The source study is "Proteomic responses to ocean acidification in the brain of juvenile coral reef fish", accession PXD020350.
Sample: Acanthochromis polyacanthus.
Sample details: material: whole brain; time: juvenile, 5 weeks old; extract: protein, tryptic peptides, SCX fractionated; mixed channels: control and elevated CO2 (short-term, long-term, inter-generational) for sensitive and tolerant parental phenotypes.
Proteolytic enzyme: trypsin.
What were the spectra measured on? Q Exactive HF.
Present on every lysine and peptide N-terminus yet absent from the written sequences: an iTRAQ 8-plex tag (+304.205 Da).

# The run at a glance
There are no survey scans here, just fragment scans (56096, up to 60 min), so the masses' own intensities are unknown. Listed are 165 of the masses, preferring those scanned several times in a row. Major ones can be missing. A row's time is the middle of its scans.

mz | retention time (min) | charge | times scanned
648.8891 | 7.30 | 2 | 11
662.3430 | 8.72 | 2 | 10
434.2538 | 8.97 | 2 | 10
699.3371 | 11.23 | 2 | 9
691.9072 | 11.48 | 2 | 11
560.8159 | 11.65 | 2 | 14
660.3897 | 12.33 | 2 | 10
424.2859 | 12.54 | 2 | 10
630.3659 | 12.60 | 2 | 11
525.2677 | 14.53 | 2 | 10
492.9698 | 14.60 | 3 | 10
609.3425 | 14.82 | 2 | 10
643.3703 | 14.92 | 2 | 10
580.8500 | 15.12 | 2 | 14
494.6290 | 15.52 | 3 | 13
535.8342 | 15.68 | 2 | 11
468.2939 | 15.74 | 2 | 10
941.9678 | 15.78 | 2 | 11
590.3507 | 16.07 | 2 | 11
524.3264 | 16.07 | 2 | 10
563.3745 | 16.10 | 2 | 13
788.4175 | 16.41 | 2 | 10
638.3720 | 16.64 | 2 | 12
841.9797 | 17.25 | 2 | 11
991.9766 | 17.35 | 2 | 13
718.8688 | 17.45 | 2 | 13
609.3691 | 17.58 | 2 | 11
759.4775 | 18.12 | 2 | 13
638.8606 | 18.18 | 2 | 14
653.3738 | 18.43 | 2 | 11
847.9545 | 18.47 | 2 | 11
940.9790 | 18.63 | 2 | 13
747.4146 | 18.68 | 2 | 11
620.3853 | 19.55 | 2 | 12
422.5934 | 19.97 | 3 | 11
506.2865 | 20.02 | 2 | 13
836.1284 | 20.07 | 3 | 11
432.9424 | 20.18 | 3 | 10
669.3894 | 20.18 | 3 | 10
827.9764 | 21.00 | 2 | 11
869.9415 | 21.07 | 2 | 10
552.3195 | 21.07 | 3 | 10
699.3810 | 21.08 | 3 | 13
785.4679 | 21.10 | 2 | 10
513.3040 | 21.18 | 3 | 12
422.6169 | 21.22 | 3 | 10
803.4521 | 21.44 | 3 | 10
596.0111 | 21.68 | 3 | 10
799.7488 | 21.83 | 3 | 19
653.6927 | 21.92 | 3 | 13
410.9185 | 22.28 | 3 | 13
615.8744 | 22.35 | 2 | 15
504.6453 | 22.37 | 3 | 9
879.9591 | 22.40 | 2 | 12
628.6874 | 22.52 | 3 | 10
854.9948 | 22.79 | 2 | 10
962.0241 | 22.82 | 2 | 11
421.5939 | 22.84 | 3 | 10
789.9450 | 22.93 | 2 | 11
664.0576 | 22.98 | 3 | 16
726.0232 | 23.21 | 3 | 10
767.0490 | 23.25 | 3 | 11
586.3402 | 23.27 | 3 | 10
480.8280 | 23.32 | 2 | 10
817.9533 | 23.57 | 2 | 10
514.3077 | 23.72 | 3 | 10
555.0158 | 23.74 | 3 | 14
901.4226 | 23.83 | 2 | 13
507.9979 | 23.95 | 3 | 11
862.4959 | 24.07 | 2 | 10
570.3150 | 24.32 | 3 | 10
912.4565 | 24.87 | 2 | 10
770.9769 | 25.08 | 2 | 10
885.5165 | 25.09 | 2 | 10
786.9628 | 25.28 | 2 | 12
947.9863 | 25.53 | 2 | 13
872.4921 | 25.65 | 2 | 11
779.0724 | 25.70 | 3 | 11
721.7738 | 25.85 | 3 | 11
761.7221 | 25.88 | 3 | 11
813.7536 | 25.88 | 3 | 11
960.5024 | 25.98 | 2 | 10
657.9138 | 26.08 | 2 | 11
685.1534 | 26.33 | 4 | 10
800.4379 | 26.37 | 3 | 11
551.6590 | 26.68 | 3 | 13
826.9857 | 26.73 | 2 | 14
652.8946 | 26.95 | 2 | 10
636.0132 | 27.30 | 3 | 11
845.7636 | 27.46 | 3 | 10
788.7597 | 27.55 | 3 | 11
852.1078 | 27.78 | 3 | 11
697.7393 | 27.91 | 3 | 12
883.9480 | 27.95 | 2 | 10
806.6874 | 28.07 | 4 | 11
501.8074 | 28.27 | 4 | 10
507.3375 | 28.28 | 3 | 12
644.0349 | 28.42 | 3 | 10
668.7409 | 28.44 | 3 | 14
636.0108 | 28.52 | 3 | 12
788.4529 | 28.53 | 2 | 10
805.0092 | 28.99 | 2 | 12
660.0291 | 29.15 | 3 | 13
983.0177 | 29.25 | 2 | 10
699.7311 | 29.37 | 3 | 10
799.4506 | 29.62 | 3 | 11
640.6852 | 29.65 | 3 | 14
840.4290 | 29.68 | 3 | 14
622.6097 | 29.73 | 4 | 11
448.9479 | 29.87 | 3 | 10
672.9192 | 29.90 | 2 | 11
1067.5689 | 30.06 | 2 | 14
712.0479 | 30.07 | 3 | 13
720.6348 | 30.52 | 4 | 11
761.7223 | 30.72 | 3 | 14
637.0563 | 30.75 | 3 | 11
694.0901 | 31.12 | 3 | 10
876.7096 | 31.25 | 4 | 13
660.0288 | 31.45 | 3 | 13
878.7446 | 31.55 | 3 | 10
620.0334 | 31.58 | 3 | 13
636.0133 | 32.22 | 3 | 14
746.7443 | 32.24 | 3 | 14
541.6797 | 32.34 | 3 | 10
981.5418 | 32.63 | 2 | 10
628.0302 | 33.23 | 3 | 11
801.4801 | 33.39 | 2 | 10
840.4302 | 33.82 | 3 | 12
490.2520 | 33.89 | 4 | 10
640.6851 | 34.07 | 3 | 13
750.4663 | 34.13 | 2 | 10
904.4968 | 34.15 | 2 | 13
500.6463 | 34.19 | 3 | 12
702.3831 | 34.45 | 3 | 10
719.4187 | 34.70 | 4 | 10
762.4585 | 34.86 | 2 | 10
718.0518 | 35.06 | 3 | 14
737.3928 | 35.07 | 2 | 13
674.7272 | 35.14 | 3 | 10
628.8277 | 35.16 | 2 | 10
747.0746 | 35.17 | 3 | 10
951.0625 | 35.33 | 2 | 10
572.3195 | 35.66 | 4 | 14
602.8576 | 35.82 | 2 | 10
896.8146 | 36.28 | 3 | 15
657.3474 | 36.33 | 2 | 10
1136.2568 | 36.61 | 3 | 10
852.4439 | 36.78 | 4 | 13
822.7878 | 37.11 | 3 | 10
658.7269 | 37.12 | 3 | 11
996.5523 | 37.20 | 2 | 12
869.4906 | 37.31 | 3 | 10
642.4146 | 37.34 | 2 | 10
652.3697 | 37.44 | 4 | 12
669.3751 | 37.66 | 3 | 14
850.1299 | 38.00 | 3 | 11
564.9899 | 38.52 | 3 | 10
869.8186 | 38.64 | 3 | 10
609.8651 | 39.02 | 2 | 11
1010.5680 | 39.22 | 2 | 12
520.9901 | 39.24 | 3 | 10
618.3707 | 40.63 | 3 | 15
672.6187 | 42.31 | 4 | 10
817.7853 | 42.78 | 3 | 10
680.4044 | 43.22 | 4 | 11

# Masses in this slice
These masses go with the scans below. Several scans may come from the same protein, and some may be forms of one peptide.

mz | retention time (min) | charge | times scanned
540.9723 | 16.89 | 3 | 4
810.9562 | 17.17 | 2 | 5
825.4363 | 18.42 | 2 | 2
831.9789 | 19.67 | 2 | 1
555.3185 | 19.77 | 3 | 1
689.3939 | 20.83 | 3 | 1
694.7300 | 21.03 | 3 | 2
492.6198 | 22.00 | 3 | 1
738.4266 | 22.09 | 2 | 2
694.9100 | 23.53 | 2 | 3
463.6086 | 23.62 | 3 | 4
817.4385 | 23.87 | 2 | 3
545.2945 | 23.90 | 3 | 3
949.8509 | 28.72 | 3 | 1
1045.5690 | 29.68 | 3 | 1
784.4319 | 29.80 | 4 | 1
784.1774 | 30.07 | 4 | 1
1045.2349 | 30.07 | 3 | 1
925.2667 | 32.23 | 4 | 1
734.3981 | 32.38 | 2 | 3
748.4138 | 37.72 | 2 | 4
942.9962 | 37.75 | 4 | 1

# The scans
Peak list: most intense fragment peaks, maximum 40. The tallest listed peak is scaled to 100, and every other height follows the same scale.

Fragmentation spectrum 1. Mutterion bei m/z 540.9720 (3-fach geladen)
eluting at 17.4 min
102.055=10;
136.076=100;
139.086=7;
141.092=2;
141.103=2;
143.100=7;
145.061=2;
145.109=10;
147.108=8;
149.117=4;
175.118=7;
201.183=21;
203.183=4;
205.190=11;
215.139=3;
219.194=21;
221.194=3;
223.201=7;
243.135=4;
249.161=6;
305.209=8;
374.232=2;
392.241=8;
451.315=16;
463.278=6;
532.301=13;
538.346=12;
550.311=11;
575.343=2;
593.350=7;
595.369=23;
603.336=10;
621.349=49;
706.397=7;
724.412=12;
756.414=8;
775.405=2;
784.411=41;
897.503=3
Ions assigned: 102.055 Imm-E, 136.076 Imm-Y, 145.061 int(GS), 215.139 int(IE-CO), 243.135 int(IE), 305.209 cleaved tag, 392.241 b1, 451.315 y1, 463.278 b2, 532.301 b3-H2O, 538.346 y2, 550.311 b3, 593.350 a4, 595.369 y3, 603.336 b4-H2O, 621.349 b4, 706.397 y4-H2O, 724.412 y4, 756.414 a5, 784.411 b5, 897.503 b6
Ranking: {"SASAYIEGSK": "99%"}
From: a variant or close relative of ATP synthase subunit d, mitochondrial (A0A3Q1G8K0)

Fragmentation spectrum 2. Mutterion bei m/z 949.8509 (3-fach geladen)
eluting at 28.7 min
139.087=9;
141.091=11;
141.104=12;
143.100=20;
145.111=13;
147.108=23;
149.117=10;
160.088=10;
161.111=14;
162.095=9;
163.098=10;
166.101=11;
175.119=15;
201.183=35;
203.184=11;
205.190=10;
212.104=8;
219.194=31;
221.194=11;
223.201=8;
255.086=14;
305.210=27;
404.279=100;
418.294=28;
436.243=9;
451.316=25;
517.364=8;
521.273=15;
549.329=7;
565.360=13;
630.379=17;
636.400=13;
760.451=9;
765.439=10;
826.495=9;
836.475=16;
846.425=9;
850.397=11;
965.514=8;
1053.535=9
Ions assigned: 305.210 cleaved tag, 404.279 b1, 451.316 y1, 565.360 y2, 630.379 b3, 636.400 y3, 765.439 y4, 826.495 b5, 836.475 y5, 965.514 y6
Ranking: {"VPEPVDTQTALINAQEAEANK with an M+1 precursor": "85%", "something else": "15%"}
From: ATP synthase subunit d, mitochondrial (A0A3Q1G8K0)

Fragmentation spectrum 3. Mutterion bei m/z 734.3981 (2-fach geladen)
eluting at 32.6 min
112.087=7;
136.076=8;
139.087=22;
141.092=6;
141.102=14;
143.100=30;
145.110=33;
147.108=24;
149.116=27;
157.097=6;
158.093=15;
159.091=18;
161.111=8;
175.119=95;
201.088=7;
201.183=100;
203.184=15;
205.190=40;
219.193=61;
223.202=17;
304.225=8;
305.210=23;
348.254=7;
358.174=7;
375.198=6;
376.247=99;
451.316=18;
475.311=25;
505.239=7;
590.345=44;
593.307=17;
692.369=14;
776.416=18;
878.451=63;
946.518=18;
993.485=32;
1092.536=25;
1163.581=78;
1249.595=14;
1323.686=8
Ions assigned: 112.087 Imm-R-NH3, 158.093 y1-NH3, 159.091 Imm-W, 175.119 y1, 201.088 int(AE), 305.210 cleaved tag, 348.254 a1, 358.174 y3-NH3, 375.198 y3, 376.247 b1, 475.311 b2, 505.239 y4-NH3, 590.345 b3, 593.307 y5, 692.369 y6, 776.416 b4, 878.451 y7, 946.518 b6, 993.485 y8, 1092.536 y9
Ranking: {"AVDWVAFAER": "99%"}
From: a variant or close relative of ATP synthase subunit d, mitochondrial (A0A3Q1G8K0)

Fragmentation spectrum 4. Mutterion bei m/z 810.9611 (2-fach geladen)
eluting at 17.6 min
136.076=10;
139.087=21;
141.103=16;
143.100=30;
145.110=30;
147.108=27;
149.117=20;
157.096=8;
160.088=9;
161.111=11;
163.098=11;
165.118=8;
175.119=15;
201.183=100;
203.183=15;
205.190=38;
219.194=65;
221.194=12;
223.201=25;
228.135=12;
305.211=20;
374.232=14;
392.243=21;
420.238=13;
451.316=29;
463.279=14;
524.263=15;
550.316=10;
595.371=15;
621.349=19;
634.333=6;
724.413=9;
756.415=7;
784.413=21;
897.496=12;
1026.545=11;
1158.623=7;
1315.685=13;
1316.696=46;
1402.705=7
Same neutral mass as scan 1, in a different charge state and at about the same time. Shared peaks include that scan's b2, b3, b4, b5, b6, y1, y3 and y4.
Ions assigned: 136.076 Imm-Y, 305.211 cleaved tag, 392.243 b1, 451.316 y1, 463.279 b2, 550.316 b3, 595.371 y3, 621.349 b4, 724.413 y4, 756.415 a5, 784.413 b5, 897.496 b6, 1026.545 b7, 1158.623 y8
Ranking: {"SASAYIEGSK": "90%"}
From: a variant or close relative of ATP synthase subunit d, mitochondrial (A0A3Q1G8K0)

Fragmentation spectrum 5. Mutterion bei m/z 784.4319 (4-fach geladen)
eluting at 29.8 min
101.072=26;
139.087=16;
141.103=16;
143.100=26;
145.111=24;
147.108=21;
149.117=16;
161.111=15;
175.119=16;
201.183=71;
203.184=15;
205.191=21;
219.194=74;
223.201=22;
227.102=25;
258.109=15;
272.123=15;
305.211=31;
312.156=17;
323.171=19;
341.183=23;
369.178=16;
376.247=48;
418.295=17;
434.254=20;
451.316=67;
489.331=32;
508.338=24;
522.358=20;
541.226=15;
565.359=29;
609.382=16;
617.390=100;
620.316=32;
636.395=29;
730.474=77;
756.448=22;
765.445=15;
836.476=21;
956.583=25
Ions assigned: 101.072 Imm-Q, 272.123 int(AEA), 305.211 cleaved tag, 312.156 int(PVD), 376.247 b1, 451.316 y1, 489.331 b2, 565.359 y2, 617.390 b3, 636.395 y3, 730.474 b4, 765.445 y4, 836.476 y5
Ranking: {"ALQIPEPVDTQTSAITAQEAEANK with an M+1 precursor": "85%", "something else": "15%"}
From: a variant or close relative of ATP synthase subunit d, mitochondrial (A0A3Q1G8K0)

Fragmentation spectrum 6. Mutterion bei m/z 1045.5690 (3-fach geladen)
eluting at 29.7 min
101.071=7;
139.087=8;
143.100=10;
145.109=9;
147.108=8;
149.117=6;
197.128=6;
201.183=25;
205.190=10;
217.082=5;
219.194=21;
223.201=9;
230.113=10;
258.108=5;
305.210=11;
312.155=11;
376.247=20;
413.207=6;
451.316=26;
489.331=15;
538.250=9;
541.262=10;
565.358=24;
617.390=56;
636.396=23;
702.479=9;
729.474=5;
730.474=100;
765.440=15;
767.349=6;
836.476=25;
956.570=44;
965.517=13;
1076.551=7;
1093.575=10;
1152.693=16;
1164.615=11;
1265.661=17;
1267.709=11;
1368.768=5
Ions assigned: 101.071 Imm-Q, 197.128 int(PV), 217.082 int(DT), 230.113 int(TQ), 258.108 int(QE), 305.210 cleaved tag, 312.155 int(PVD), 376.247 b1, 451.316 y1, 489.331 b2, 538.250 int(PEPVD), 541.262 int(PVDTQ), 565.358 y2, 617.390 b3, 636.396 y3, 702.479 a4, 730.474 b4, 765.440 y4, 836.476 y5, 956.570 b6, 965.517 y6, 1076.551 y7-NH3, 1093.575 y7, 1152.693 b8, 1164.615 y8, 1265.661 y9, 1267.709 b9, 1368.768 b10
Ranking: {"ALQIPEPVDTQTSAITAQEAEANK with an M+1 precursor": "98%"}
From: a variant or close relative of ATP synthase subunit d, mitochondrial (A0A3Q1G8K0)

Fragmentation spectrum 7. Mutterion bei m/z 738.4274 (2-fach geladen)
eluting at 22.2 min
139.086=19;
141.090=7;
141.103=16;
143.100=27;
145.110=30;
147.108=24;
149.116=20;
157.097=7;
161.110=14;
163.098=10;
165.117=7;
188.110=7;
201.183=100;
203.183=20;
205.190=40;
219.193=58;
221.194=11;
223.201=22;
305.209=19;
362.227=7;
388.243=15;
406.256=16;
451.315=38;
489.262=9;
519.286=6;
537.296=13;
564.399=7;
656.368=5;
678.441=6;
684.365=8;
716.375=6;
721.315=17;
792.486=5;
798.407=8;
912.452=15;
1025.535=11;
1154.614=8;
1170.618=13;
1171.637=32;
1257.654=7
Ions assigned: 305.209 cleaved tag, 406.256 b1, 451.315 y1, 519.286 b2-H2O, 537.296 b2, 564.399 y2, 656.368 a3, 678.441 y3, 684.365 b3, 792.486 y4, 798.407 b4, 912.452 b5, 1025.535 b6
Ranking: {"TMFNNLK": "99%"}
From: ATP synthase subunit d, mitochondrial (A0A3Q1G8K0)

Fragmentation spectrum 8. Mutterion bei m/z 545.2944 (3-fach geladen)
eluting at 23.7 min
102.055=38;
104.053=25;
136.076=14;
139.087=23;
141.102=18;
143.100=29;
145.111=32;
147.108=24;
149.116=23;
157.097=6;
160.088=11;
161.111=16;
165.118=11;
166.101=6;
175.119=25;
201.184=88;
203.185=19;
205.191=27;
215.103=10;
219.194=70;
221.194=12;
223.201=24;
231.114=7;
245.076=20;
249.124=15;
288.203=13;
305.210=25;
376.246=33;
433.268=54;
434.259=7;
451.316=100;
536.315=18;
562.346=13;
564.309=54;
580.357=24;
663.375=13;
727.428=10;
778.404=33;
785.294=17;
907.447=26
Ions assigned: 102.055 Imm-E, 104.053 Imm-M, 305.210 cleaved tag, 376.246 b1, 433.268 b2, 451.316 y1, 536.315 a3, 562.346 y2-H2O, 564.309 b3, 580.357 y2, 663.375 b4, 727.428 y3, 778.404 b5, 907.447 b6
Ranking: {"AGMVDEFEK": "99%"}
From: ATP synthase subunit d, mitochondrial (A0A3Q1G8K0)

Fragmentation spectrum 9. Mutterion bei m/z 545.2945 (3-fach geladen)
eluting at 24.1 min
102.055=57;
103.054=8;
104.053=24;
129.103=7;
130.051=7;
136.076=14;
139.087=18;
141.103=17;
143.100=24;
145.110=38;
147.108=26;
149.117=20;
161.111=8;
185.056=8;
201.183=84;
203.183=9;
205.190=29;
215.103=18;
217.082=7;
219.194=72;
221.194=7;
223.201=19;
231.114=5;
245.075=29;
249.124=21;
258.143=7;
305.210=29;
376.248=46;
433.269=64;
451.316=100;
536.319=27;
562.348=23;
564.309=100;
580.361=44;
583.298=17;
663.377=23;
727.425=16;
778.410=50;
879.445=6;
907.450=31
The same precursor as scan 8 and at about the same time. Shared peaks include scan 8's b2, b3, b4, b5, b6, y1, y2 and y3.
Ions assigned: 102.055 Imm-E, 104.053 Imm-M, 215.103 int(VD), 217.082 int(DE-CO), 231.114 int(MV), 245.075 int(DE), 305.210 cleaved tag, 376.248 b1, 433.269 b2, 451.316 y1, 536.319 a3, 562.348 y2-H2O, 564.309 b3, 580.361 y2, 663.377 b4, 727.425 y3, 778.410 b5, 879.445 a6, 907.450 b6
Ranking: {"AGMVDEFEK": "99%"}
From: ATP synthase subunit d, mitochondrial (A0A3Q1G8K0)

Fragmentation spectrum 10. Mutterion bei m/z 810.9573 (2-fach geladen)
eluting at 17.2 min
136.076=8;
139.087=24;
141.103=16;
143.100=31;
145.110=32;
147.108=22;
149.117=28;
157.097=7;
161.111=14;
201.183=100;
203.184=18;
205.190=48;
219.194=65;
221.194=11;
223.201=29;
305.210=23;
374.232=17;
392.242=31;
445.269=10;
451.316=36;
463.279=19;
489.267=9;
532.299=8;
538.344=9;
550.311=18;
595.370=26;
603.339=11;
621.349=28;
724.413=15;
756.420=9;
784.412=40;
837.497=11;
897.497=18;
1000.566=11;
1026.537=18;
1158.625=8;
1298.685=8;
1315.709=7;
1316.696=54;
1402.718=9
Same neutral mass as scan 1, at another charge and at about the same time. Recurring here: scan 1's b3, b4, b5, b6, y1, y2, y3 and y4.
Ions assigned: 136.076 Imm-Y, 305.210 cleaved tag, 392.242 b1, 445.269 b2-H2O, 451.316 y1, 463.279 b2, 532.299 b3-H2O, 538.344 y2, 550.311 b3, 595.370 y3, 603.339 b4-H2O, 621.349 b4, 724.413 y4, 756.420 a5, 784.412 b5, 837.497 y5, 897.497 b6, 1000.566 y6, 1026.537 b7, 1158.625 y8
Ranking: {"SASAYIEGSK": "99%"}
From: a variant or close relative of ATP synthase subunit d, mitochondrial (A0A3Q1G8K0)

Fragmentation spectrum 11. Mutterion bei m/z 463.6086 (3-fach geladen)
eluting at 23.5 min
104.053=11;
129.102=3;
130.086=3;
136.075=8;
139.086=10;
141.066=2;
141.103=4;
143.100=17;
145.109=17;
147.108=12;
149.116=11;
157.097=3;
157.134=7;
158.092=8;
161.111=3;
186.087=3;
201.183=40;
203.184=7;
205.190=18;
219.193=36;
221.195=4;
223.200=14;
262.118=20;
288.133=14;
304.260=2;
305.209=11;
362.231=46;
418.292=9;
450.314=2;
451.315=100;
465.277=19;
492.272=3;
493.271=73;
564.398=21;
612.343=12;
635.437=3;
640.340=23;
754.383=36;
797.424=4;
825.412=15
Ions assigned: 104.053 Imm-M, 158.092 int(NA-CO), 186.087 int(NA), 262.118 int(FN), 305.209 cleaved tag, 362.231 b1, 451.315 y1, 465.277 a2, 493.271 b2, 564.398 y2, 612.343 a3, 635.437 y3, 640.340 b3, 754.383 b4, 797.424 a5, 825.412 b5
Ranking: {"GMFNALK": "99%"}
From: a variant or close relative of ATP synthase subunit d, mitochondrial (A0A3Q1G8K0)

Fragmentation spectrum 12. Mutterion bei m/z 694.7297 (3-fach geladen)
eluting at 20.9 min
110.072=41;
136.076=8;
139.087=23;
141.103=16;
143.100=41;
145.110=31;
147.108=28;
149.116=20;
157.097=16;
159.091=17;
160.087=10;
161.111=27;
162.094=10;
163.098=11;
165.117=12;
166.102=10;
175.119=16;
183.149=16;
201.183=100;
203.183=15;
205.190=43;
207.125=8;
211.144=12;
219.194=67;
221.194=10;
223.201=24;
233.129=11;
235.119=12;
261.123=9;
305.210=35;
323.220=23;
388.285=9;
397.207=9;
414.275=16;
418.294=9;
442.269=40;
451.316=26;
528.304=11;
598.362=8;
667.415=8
Ions assigned: 110.072 Imm-H, 136.076 Imm-Y, 159.091 Imm-W, 305.210 cleaved tag, 414.275 a1, 442.269 b1, 528.304 y5
Ranking: {"HPYWPHKPIADL": "60%", "something else": "40%"}
From: ATP synthase subunit d, mitochondrial (A0A3Q1G8K0), if the peptide is right

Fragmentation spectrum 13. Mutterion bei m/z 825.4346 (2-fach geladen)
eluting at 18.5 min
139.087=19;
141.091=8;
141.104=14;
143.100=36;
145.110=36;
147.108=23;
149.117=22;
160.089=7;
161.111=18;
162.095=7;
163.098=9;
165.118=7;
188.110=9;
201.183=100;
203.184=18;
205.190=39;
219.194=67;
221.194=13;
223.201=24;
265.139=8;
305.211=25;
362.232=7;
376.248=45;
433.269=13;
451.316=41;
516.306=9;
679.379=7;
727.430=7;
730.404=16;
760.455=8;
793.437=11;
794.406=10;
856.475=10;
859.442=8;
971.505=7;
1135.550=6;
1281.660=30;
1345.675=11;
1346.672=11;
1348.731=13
Relative to scan 9, the neutral mass is about 15.99 Da heavier. Shared peaks include that scan's b1, b2, y1 and y3. Moved by the same mass: that scan's b4 to 679.379, b5 to 794.406.
Ions assigned: 305.211 cleaved tag, 376.248 b1, 433.269 b2, 451.316 y1, 516.306 b3-CH4SO, 679.379 b4, 727.430 y3, 730.404 b5-CH4SO, 793.437 p-CH4SO++, 794.406 b5, 856.475 y4, 971.505 y5
Ranking: {"AGM[+15.9949]VDEFEK": "99%"}
From: ATP synthase subunit d, mitochondrial (A0A3Q1G8K0)

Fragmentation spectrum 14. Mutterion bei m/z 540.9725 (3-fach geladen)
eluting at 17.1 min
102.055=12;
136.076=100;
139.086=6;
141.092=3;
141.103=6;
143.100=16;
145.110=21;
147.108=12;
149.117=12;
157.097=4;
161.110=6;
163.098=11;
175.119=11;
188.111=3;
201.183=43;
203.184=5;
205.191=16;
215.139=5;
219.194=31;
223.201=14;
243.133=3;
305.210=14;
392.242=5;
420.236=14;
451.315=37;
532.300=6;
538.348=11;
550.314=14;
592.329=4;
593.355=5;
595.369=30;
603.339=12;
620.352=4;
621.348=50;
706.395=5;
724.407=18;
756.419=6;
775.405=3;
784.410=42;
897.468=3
Same precursor as scan 1 and at about the same time. Shared peaks include that scan's b1, b3, b4, b5, y1, y2, y3 and y4.
Ions assigned: 102.055 Imm-E, 136.076 Imm-Y, 215.139 int(IE-CO), 243.133 int(IE), 305.210 cleaved tag, 392.242 b1, 451.315 y1, 532.300 b3-H2O, 538.348 y2, 550.314 b3, 593.355 a4, 595.369 y3, 603.339 b4-H2O, 621.348 b4, 706.395 y4-H2O, 724.407 y4, 756.419 a5, 784.410 b5
Ranking: {"SASAYIEGSK": "99%"}
From: a variant or close relative of ATP synthase subunit d, mitochondrial (A0A3Q1G8K0)

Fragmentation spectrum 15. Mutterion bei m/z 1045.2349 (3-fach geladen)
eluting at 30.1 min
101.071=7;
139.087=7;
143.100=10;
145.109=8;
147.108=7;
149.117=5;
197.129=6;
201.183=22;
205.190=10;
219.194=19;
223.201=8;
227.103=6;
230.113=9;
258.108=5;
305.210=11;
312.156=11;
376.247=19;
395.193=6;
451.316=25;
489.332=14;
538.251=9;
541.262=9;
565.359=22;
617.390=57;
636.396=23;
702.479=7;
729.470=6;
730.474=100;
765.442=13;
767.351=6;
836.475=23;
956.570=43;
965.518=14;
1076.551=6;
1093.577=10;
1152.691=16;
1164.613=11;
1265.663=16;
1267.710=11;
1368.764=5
Ions assigned: 101.071 Imm-Q, 197.129 int(PV), 227.103 int(PE), 230.113 int(TQ), 258.108 int(QE), 305.210 cleaved tag, 312.156 int(PVD), 376.247 b1, 451.316 y1, 489.332 b2, 538.251 int(PEPVD), 541.262 int(PVDTQ), 565.359 y2, 617.390 b3, 636.396 y3, 702.479 a4, 730.474 b4, 765.442 y4, 836.475 y5, 956.570 b6, 965.518 y6, 1076.551 y7-NH3, 1093.577 y7, 1152.691 b8, 1164.613 y8, 1265.663 y9, 1267.710 b9, 1368.764 b10
Ranking: {"ALQIPEPVDTQTSAITAQEAEANK": "99%"}
From: a variant or close relative of ATP synthase subunit d, mitochondrial (A0A3Q1G8K0)

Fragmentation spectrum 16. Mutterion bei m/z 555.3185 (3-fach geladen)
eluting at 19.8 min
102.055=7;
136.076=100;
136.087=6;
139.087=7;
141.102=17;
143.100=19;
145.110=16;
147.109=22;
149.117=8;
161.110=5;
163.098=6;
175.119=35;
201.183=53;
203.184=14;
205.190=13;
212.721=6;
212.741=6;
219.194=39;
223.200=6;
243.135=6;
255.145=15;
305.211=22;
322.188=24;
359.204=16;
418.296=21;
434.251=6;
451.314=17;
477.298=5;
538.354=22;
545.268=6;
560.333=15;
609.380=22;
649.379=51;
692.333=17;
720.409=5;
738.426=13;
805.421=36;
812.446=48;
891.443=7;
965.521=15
Ions assigned: 102.055 Imm-E, 136.076 Imm-Y, 305.211 cleaved tag, 451.314 y1, 477.298 b2, 538.354 y2, 560.333 b3-H2O, 609.380 y3, 649.379 b4, 720.409 y4-H2O, 738.426 y4, 812.446 b5
Ranking: {"TATAYIEASK with an M+1 precursor": "99%"}
From: ATP synthase subunit d, mitochondrial (A0A3Q1G8K0)

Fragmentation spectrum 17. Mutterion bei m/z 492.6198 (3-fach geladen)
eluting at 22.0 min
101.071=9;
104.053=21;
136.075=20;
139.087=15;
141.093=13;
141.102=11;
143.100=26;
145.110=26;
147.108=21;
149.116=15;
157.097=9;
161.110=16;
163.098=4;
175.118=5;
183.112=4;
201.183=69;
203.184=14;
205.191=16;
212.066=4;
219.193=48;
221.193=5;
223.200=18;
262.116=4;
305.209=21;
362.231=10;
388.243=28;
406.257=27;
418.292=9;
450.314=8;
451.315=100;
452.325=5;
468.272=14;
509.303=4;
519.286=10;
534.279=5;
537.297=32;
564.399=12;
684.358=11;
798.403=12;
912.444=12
Same neutral mass as scan 7, at another charge and at about the same time. Shared peaks include scan 7's b1, b2, b3, b4, b5, y1 and y2.
Ions assigned: 104.053 Imm-M, 305.209 cleaved tag, 406.257 b1, 451.315 y1, 509.303 a2, 519.286 b2-H2O, 537.297 b2, 564.399 y2, 684.358 b3, 798.403 b4, 912.444 b5
Ranking: {"TMFNNLK": "99%"}
From: ATP synthase subunit d, mitochondrial (A0A3Q1G8K0)

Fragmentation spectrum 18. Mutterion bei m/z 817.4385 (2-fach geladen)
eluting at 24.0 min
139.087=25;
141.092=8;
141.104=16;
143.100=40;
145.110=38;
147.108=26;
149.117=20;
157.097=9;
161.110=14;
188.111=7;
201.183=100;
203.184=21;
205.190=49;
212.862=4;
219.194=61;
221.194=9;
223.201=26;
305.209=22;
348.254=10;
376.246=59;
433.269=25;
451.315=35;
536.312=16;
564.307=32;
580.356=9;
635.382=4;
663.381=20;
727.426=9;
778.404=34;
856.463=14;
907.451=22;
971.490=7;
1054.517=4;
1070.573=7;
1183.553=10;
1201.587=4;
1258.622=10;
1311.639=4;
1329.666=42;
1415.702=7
Same neutral mass as scan 9, in a different charge state and at about the same time. The peaks in common include scan 9's b2, b3, b4, b5, b6, y1, y2 and y3.
Ions assigned: 305.209 cleaved tag, 348.254 a1, 376.246 b1, 433.269 b2, 451.315 y1, 536.312 a3, 564.307 b3, 580.356 y2, 635.382 a4, 663.381 b4, 727.426 y3, 778.404 b5, 856.463 y4, 907.451 b6, 971.490 y5, 1054.517 b7, 1070.573 y6, 1183.553 b8, 1201.587 y7, 1258.622 y8
Ranking: {"AGMVDEFEK": "99%"}
From: ATP synthase subunit d, mitochondrial (A0A3Q1G8K0)

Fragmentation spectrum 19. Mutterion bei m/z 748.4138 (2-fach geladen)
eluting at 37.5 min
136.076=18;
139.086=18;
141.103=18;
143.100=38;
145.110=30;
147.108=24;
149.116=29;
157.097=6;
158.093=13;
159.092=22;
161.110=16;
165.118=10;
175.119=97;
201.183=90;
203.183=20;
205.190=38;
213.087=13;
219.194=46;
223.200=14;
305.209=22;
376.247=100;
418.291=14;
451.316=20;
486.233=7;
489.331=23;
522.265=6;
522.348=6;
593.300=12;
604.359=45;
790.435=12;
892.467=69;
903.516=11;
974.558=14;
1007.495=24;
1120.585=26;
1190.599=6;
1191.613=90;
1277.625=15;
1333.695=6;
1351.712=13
Ions assigned: 158.093 y1-NH3, 159.092 Imm-W, 175.119 y1, 305.209 cleaved tag, 376.247 b1, 486.233 int(DWLA), 489.331 b2, 522.265 y4, 593.300 y5, 604.359 b3, 790.435 b4, 892.467 y7, 903.516 b5, 974.558 b6, 1007.495 y8, 1120.585 y9
Ranking: {"AIDWLAFAER": "99%"}
From: ATP synthase subunit d, mitochondrial (A0A3Q1G8K0)

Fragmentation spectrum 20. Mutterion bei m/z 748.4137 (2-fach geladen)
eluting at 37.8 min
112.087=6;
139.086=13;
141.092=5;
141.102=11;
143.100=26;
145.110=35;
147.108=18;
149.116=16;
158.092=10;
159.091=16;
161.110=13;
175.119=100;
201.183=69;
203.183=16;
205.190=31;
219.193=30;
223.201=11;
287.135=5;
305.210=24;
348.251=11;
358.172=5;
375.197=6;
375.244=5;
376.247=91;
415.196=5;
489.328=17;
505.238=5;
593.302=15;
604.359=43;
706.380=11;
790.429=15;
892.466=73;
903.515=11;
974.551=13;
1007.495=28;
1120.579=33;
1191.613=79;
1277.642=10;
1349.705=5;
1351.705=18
Same precursor as scan 19 and at about the same time. Recurring here: scan 19's b4, b5, b6, y1, y5, y7, y8 and y9.
Ions assigned: 112.087 Imm-R-NH3, 158.092 y1-NH3, 159.091 Imm-W, 175.119 y1, 287.135 y2-NH3, 305.210 cleaved tag, 348.251 a1, 358.172 y3-NH3, 375.197 y3, 376.247 b1, 415.196 int(IDW), 489.328 b2, 505.238 y4-NH3, 593.302 y5, 604.359 b3, 706.380 y6, 790.429 b4, 892.466 y7, 903.515 b5, 974.551 b6, 1007.495 y8, 1120.579 y9
Ranking: {"AIDWLAFAER": "99%"}
From: ATP synthase subunit d, mitochondrial (A0A3Q1G8K0)

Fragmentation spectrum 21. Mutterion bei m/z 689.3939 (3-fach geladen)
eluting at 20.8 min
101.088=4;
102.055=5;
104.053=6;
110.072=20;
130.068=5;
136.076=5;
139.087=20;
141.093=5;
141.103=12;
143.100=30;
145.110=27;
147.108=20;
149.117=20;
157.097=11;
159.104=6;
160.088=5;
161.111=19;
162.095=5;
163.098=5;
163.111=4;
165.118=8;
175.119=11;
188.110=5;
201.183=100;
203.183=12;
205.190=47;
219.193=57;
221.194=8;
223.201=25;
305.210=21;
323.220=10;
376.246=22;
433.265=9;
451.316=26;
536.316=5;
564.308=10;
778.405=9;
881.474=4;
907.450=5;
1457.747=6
Against scan 18, this peptide measures about 432.30 Da heavier. Recurring here: scan 18's b1, b2, b3, b5, b6 and y1.
Ions assigned: 102.055 Imm-E, 104.053 Imm-M, 305.210 cleaved tag, 376.246 b1, 433.265 b2, 451.316 y1, 536.316 a3, 564.308 b3, 778.405 b5, 907.450 b6
Ranking: {"AGMVDEFEKK": "90%"}
From: ATP synthase subunit d, mitochondrial (A0A3Q1G8K0)

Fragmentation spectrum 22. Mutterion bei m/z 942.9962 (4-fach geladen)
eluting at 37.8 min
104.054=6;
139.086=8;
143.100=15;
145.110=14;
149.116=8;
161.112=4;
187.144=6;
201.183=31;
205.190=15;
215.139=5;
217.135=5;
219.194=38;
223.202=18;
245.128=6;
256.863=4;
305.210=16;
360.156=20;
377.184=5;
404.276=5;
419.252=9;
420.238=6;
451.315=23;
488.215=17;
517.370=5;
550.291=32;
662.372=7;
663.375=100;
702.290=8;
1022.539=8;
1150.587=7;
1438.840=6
Ions assigned: 104.054 Imm-M, 187.144 int(TI-CO), 215.139 int(TI), 217.135 int(MI-CO), 245.128 int(MI), 305.210 cleaved tag, 360.156 int(PFD), 419.252 b1, 451.315 y1, 550.291 b2, 663.375 b3, 1150.587 b7
Ranking: {"NMIPFDQMTIEDLNDTFPETKLDK with an M+1 precursor": "80%", "NMIPFDQMTIEDLN[+0.9840]DTFPETKLDK": "5%"}
From: ATP synthase subunit d, mitochondrial (A0A3Q1G8K0)

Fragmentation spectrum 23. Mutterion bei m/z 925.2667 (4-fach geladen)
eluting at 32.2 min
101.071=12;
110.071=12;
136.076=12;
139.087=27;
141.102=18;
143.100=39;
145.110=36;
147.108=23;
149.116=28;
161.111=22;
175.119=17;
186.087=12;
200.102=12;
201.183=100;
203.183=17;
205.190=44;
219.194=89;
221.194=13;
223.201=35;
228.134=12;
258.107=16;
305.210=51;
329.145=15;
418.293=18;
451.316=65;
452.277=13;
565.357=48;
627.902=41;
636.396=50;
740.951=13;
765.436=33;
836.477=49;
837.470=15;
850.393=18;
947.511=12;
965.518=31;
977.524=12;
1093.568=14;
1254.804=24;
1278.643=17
Ions assigned: 101.071 Imm-Q, 305.210 cleaved tag, 329.145 int(AQE), 451.316 y1, 452.277 b1, 565.357 y2, 627.902 b6++, 636.396 y3, 740.951 b8++, 765.436 y4, 836.477 y5, 947.511 y6-H2O, 965.518 y6, 1093.568 y7, 1254.804 b6, 1278.643 y9
Ranking: {"FSALKVPEPVDTQTALINAQEAEANK with an M+1 precursor": "70%", "FSALKVPEPVDTQ[+0.9840]TALINAQEAEANK": "15%", "FSALKVPEPVDTQTALIN[+0.9840]AQEAEANK": "5%"}
From: ATP synthase subunit d, mitochondrial (A0A3Q1G8K0)

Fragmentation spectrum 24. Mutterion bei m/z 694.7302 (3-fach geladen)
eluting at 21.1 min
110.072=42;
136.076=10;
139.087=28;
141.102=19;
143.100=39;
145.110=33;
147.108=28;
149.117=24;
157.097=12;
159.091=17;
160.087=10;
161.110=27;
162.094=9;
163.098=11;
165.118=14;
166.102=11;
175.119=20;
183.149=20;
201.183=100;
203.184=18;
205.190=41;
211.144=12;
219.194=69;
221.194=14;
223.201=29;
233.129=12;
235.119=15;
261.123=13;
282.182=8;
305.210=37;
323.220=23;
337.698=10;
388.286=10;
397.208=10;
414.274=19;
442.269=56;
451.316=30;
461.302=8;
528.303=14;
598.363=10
Ions assigned: 110.072 Imm-H, 136.076 Imm-Y, 159.091 Imm-W, 414.274 a1, 442.269 b1, 528.303 y5
Ranking: {"HPYWPHKPIADL": "60%", "something else": "40%"}
From: ATP synthase subunit d, mitochondrial (A0A3Q1G8K0), if the peptide is right

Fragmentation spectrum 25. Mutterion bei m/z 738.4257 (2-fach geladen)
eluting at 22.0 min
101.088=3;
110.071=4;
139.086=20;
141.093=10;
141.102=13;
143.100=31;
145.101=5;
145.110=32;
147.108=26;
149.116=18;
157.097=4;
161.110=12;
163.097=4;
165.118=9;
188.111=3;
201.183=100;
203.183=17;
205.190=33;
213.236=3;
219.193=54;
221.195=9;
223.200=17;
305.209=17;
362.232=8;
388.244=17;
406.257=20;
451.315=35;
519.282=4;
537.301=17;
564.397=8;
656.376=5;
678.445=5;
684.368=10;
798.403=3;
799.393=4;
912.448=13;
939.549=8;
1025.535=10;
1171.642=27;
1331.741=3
The same neutral mass as scan 17, at another charge and at about the same time. The peaks in common include scan 17's b1, b2, b3, b4, b5, y1 and y2.
Ions assigned: 305.209 cleaved tag, 406.257 b1, 451.315 y1, 519.282 b2-H2O, 537.301 b2, 564.397 y2, 656.376 a3, 678.445 y3, 684.368 b3, 798.403 b4, 912.448 b5, 939.549 y5, 1025.535 b6
Ranking: {"TMFNNLK": "99%"}
From: ATP synthase subunit d, mitochondrial (A0A3Q1G8K0)

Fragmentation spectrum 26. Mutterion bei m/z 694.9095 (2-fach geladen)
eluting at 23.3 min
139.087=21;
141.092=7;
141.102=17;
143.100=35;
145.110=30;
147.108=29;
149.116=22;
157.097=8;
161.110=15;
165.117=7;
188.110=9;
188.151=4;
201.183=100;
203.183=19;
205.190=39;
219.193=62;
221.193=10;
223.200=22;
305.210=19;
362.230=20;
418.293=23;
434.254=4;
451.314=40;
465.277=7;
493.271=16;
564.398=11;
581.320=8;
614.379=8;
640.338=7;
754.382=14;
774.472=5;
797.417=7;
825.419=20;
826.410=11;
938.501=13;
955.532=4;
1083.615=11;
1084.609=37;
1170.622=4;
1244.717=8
Same neutral mass as scan 11, in a different charge state and at about the same time. Shared peaks include that scan's b1, b2, b3, b4, b5, y1 and y2.
Ions assigned: 305.210 cleaved tag, 362.230 b1, 451.314 y1, 465.277 a2, 493.271 b2, 564.398 y2, 640.338 b3, 754.382 b4, 797.417 a5, 825.419 b5, 938.501 b6
Ranking: {"GMFNALK": "99%"}
From: a variant or close relative of ATP synthase subunit d, mitochondrial (A0A3Q1G8K0)

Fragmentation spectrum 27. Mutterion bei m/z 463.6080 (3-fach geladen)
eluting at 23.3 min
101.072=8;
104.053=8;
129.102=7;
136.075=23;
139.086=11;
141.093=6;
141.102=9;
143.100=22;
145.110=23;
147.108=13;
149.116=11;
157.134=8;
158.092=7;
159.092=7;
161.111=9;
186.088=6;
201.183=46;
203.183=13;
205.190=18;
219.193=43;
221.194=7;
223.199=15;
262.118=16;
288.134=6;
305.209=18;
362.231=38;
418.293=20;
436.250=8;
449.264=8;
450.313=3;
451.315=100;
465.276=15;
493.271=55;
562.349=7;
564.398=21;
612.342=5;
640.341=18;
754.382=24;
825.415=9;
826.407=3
Same precursor as scan 11 and at about the same time. Recurring here: that scan's b1, b2, b3, b4, b5, y1 and y2.
Ions assigned: 104.053 Imm-M, 158.092 int(NA-CO), 186.088 int(NA), 262.118 int(FN), 305.209 cleaved tag, 362.231 b1, 451.315 y1, 465.276 a2, 493.271 b2, 564.398 y2, 612.342 a3, 640.341 b3, 754.382 b4, 825.415 b5
Ranking: {"GMFNALK": "99%"}
From: a variant or close relative of ATP synthase subunit d, mitochondrial (A0A3Q1G8K0)

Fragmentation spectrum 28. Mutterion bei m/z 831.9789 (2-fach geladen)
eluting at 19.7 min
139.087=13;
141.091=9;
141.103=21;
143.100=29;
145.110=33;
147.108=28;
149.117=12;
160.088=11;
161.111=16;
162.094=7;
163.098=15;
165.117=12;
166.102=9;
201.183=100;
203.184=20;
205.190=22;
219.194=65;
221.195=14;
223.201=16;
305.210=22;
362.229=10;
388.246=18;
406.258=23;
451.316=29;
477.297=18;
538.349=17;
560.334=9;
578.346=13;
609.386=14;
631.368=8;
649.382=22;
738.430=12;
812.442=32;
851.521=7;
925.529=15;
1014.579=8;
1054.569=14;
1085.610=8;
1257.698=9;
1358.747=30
Ions assigned: 305.210 cleaved tag, 406.258 b1, 451.316 y1, 477.297 b2, 538.349 y2, 560.334 b3-H2O, 578.346 b3, 609.386 y3, 631.368 b4-H2O, 649.382 b4, 738.430 y4, 812.442 b5, 851.521 y5, 925.529 b6, 1014.579 y6, 1054.569 b7, 1085.610 y7, 1257.698 y9
Ranking: {"TATAYIEASK": "99%"}
From: ATP synthase subunit d, mitochondrial (A0A3Q1G8K0)

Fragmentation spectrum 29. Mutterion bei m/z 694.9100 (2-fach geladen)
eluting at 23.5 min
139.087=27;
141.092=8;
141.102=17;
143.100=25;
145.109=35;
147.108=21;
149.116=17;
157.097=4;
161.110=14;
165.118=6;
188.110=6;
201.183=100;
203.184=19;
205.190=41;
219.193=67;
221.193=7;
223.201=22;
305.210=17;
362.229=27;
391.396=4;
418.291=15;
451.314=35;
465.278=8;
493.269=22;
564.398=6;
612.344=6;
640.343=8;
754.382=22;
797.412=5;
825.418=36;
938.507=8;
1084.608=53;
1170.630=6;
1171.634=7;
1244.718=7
Same precursor as scan 26 and at about the same time. The peaks in common include scan 26's b1, b2, b3, b4, b5, b6, y1 and y2.
Ions assigned: 305.210 cleaved tag, 362.229 b1, 451.314 y1, 465.278 a2, 493.269 b2, 564.398 y2, 612.344 a3, 640.343 b3, 754.382 b4, 825.418 b5, 938.507 b6
Ranking: {"GMFNALK": "99%"}
From: a variant or close relative of ATP synthase subunit d, mitochondrial (A0A3Q1G8K0)

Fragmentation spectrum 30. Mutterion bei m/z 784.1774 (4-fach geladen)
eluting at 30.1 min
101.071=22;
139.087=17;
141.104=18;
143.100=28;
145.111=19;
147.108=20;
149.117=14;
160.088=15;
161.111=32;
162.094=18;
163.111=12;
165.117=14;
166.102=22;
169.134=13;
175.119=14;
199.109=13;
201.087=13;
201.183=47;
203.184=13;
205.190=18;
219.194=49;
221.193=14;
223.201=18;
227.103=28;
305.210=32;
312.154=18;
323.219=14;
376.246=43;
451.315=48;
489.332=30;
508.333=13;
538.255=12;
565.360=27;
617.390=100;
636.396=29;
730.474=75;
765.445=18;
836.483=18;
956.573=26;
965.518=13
Same neutral mass as scan 15, in a different charge state and at about the same time. Shared peaks include scan 15's b4, b6, y1, y2, y3, y4, y5 and y6.
Ions assigned: 101.071 Imm-Q, 199.109 int(PE-CO), 201.087 int(EA), 227.103 int(PE), 305.210 cleaved tag, 312.154 int(PVD), 376.246 b1, 451.315 y1, 489.332 b2, 565.360 y2, 617.390 b3, 636.396 y3, 730.474 b4, 765.445 y4, 836.483 y5, 956.573 b6, 965.518 y6
Ranking: {"ALQIPEPVDTQTSAITAQEAEANK": "90%"}
From: a variant or close relative of ATP synthase subunit d, mitochondrial (A0A3Q1G8K0)

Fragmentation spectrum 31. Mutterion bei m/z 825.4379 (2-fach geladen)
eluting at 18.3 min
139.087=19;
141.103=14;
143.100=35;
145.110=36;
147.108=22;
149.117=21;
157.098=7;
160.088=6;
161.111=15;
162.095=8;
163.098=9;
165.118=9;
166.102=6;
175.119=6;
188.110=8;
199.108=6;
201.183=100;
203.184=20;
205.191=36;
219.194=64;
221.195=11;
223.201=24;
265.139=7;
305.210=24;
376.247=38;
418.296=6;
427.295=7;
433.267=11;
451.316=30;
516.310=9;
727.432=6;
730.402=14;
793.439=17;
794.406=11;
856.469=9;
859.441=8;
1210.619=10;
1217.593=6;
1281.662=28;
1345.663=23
Same precursor as scan 13 and at about the same time. The peaks in common include scan 13's b1, b2, b5, y1, y3 and y4.
Ions assigned: 305.210 cleaved tag, 376.247 b1, 433.267 b2, 451.316 y1, 727.432 y3, 730.402 b5-CH4SO, 793.439 p-CH4SO++, 794.406 b5, 856.469 y4, 859.441 b6-CH4SO, 1210.619 y8-CH4SO, 1217.593 y7
Ranking: {"AGM[+15.9949]VDEFEK": "90%"}
From: ATP synthase subunit d, mitochondrial (A0A3Q1G8K0)

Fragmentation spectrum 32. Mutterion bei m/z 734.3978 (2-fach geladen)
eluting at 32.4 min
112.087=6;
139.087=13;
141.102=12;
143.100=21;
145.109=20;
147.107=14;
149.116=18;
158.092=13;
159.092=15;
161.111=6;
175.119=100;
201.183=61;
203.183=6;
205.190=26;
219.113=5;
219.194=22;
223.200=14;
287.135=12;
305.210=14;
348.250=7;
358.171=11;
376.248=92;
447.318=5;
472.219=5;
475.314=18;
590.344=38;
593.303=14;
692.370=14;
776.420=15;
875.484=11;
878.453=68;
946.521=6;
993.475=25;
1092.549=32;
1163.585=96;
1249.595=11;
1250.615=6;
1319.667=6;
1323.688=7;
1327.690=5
The same precursor as scan 3 and at about the same time. Shared peaks include that scan's b4, b6, y1, y5, y6, y7, y8 and y9.
Ions assigned: 112.087 Imm-R-NH3, 158.092 y1-NH3, 159.092 Imm-W, 175.119 y1, 219.113 int(AF), 287.135 y2-NH3, 305.210 cleaved tag, 348.250 a1, 358.171 y3-NH3, 376.248 b1, 447.318 a2, 472.219 int(DWVA), 475.314 b2, 590.344 b3, 593.303 y5, 692.370 y6, 776.420 b4, 875.484 b5, 878.453 y7, 946.521 b6, 993.475 y8, 1092.549 y9
Ranking: {"AVDWVAFAER": "99%"}
From: a variant or close relative of ATP synthase subunit d, mitochondrial (A0A3Q1G8K0)

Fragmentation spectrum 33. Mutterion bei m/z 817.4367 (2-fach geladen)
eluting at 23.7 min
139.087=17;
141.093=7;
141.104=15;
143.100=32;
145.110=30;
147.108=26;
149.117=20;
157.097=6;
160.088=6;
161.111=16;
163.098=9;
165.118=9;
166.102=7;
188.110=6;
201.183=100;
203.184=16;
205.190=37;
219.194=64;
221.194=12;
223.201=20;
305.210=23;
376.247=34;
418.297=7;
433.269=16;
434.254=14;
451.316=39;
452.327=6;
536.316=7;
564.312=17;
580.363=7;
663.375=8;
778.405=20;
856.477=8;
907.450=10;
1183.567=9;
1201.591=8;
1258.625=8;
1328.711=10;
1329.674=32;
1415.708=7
Same neutral mass as scan 8, in a different charge state and at about the same time. Shared peaks include that scan's b1, b2, b3, b4, b5, b6, y1 and y2.
Ions assigned: 305.210 cleaved tag, 376.247 b1, 433.269 b2, 451.316 y1, 536.316 a3, 564.312 b3, 580.363 y2, 663.375 b4, 778.405 b5, 856.477 y4, 907.450 b6, 1183.567 b8, 1201.591 y7, 1258.625 y8
Ranking: {"AGMVDEFEK": "99%"}
From: ATP synthase subunit d, mitochondrial (A0A3Q1G8K0)

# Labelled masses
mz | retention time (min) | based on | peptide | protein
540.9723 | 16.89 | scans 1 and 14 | SASAYIEGSK | a variant or close relative of ATP synthase subunit d, mitochondrial (A0A3Q1G8K0)
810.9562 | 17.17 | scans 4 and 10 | SASAYIEGSK | a variant or close relative of ATP synthase subunit d, mitochondrial (A0A3Q1G8K0)
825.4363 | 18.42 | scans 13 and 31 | AGM[+15.9949]VDEFEK | ATP synthase subunit d, mitochondrial (A0A3Q1G8K0)
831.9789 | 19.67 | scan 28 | TATAYIEASK | ATP synthase subunit d, mitochondrial (A0A3Q1G8K0)
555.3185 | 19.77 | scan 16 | TATAYIEASK with an M+1 precursor | ATP synthase subunit d, mitochondrial (A0A3Q1G8K0)
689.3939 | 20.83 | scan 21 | AGMVDEFEKK | ATP synthase subunit d, mitochondrial (A0A3Q1G8K0)
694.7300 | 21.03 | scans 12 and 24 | HPYWPHKPIADL (uncertain) | ATP synthase subunit d, mitochondrial (A0A3Q1G8K0), if the peptide is right
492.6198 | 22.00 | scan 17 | TMFNNLK | ATP synthase subunit d, mitochondrial (A0A3Q1G8K0)
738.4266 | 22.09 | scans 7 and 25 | TMFNNLK | ATP synthase subunit d, mitochondrial (A0A3Q1G8K0)
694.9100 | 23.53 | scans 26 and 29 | GMFNALK | a variant or close relative of ATP synthase subunit d, mitochondrial (A0A3Q1G8K0)
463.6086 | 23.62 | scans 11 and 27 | GMFNALK | a variant or close relative of ATP synthase subunit d, mitochondrial (A0A3Q1G8K0)
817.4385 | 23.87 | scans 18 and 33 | AGMVDEFEK | ATP synthase subunit d, mitochondrial (A0A3Q1G8K0)
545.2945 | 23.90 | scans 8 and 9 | AGMVDEFEK | ATP synthase subunit d, mitochondrial (A0A3Q1G8K0)
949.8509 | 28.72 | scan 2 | VPEPVDTQTALINAQEAEANK with an M+1 precursor | ATP synthase subunit d, mitochondrial (A0A3Q1G8K0)
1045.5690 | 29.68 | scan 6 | ALQIPEPVDTQTSAITAQEAEANK with an M+1 precursor | a variant or close relative of ATP synthase subunit d, mitochondrial (A0A3Q1G8K0)
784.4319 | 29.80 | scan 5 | ALQIPEPVDTQTSAITAQEAEANK with an M+1 precursor | a variant or close relative of ATP synthase subunit d, mitochondrial (A0A3Q1G8K0)
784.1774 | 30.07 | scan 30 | ALQIPEPVDTQTSAITAQEAEANK | a variant or close relative of ATP synthase subunit d, mitochondrial (A0A3Q1G8K0)
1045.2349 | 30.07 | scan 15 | ALQIPEPVDTQTSAITAQEAEANK | a variant or close relative of ATP synthase subunit d, mitochondrial (A0A3Q1G8K0)
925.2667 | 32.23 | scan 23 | FSALKVPEPVDTQTALINAQEAEANK with an M+1 precursor (uncertain) | ATP synthase subunit d, mitochondrial (A0A3Q1G8K0)
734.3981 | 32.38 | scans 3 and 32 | AVDWVAFAER | a variant or close relative of ATP synthase subunit d, mitochondrial (A0A3Q1G8K0)
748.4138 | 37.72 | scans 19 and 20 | AIDWLAFAER | ATP synthase subunit d, mitochondrial (A0A3Q1G8K0)
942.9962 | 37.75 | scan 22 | NMIPFDQMTIEDLNDTFPETKLDK with an M+1 precursor (uncertain) | ATP synthase subunit d, mitochondrial (A0A3Q1G8K0)

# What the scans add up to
- Scans 1, 2, 3, 4, 5, 6, 7, 8, 9, 10, 11, 13, 14, 15, 16, 17, 18, 19, 20, 21, 22, 23, 25, 26, 27, 28, 29, 30, 31, 32 and 33: 12 peptides of ATP synthase subunit d, mitochondrial (A0A3Q1G8K0) or of its close relatives. Scans 12 and 24 may belong here too.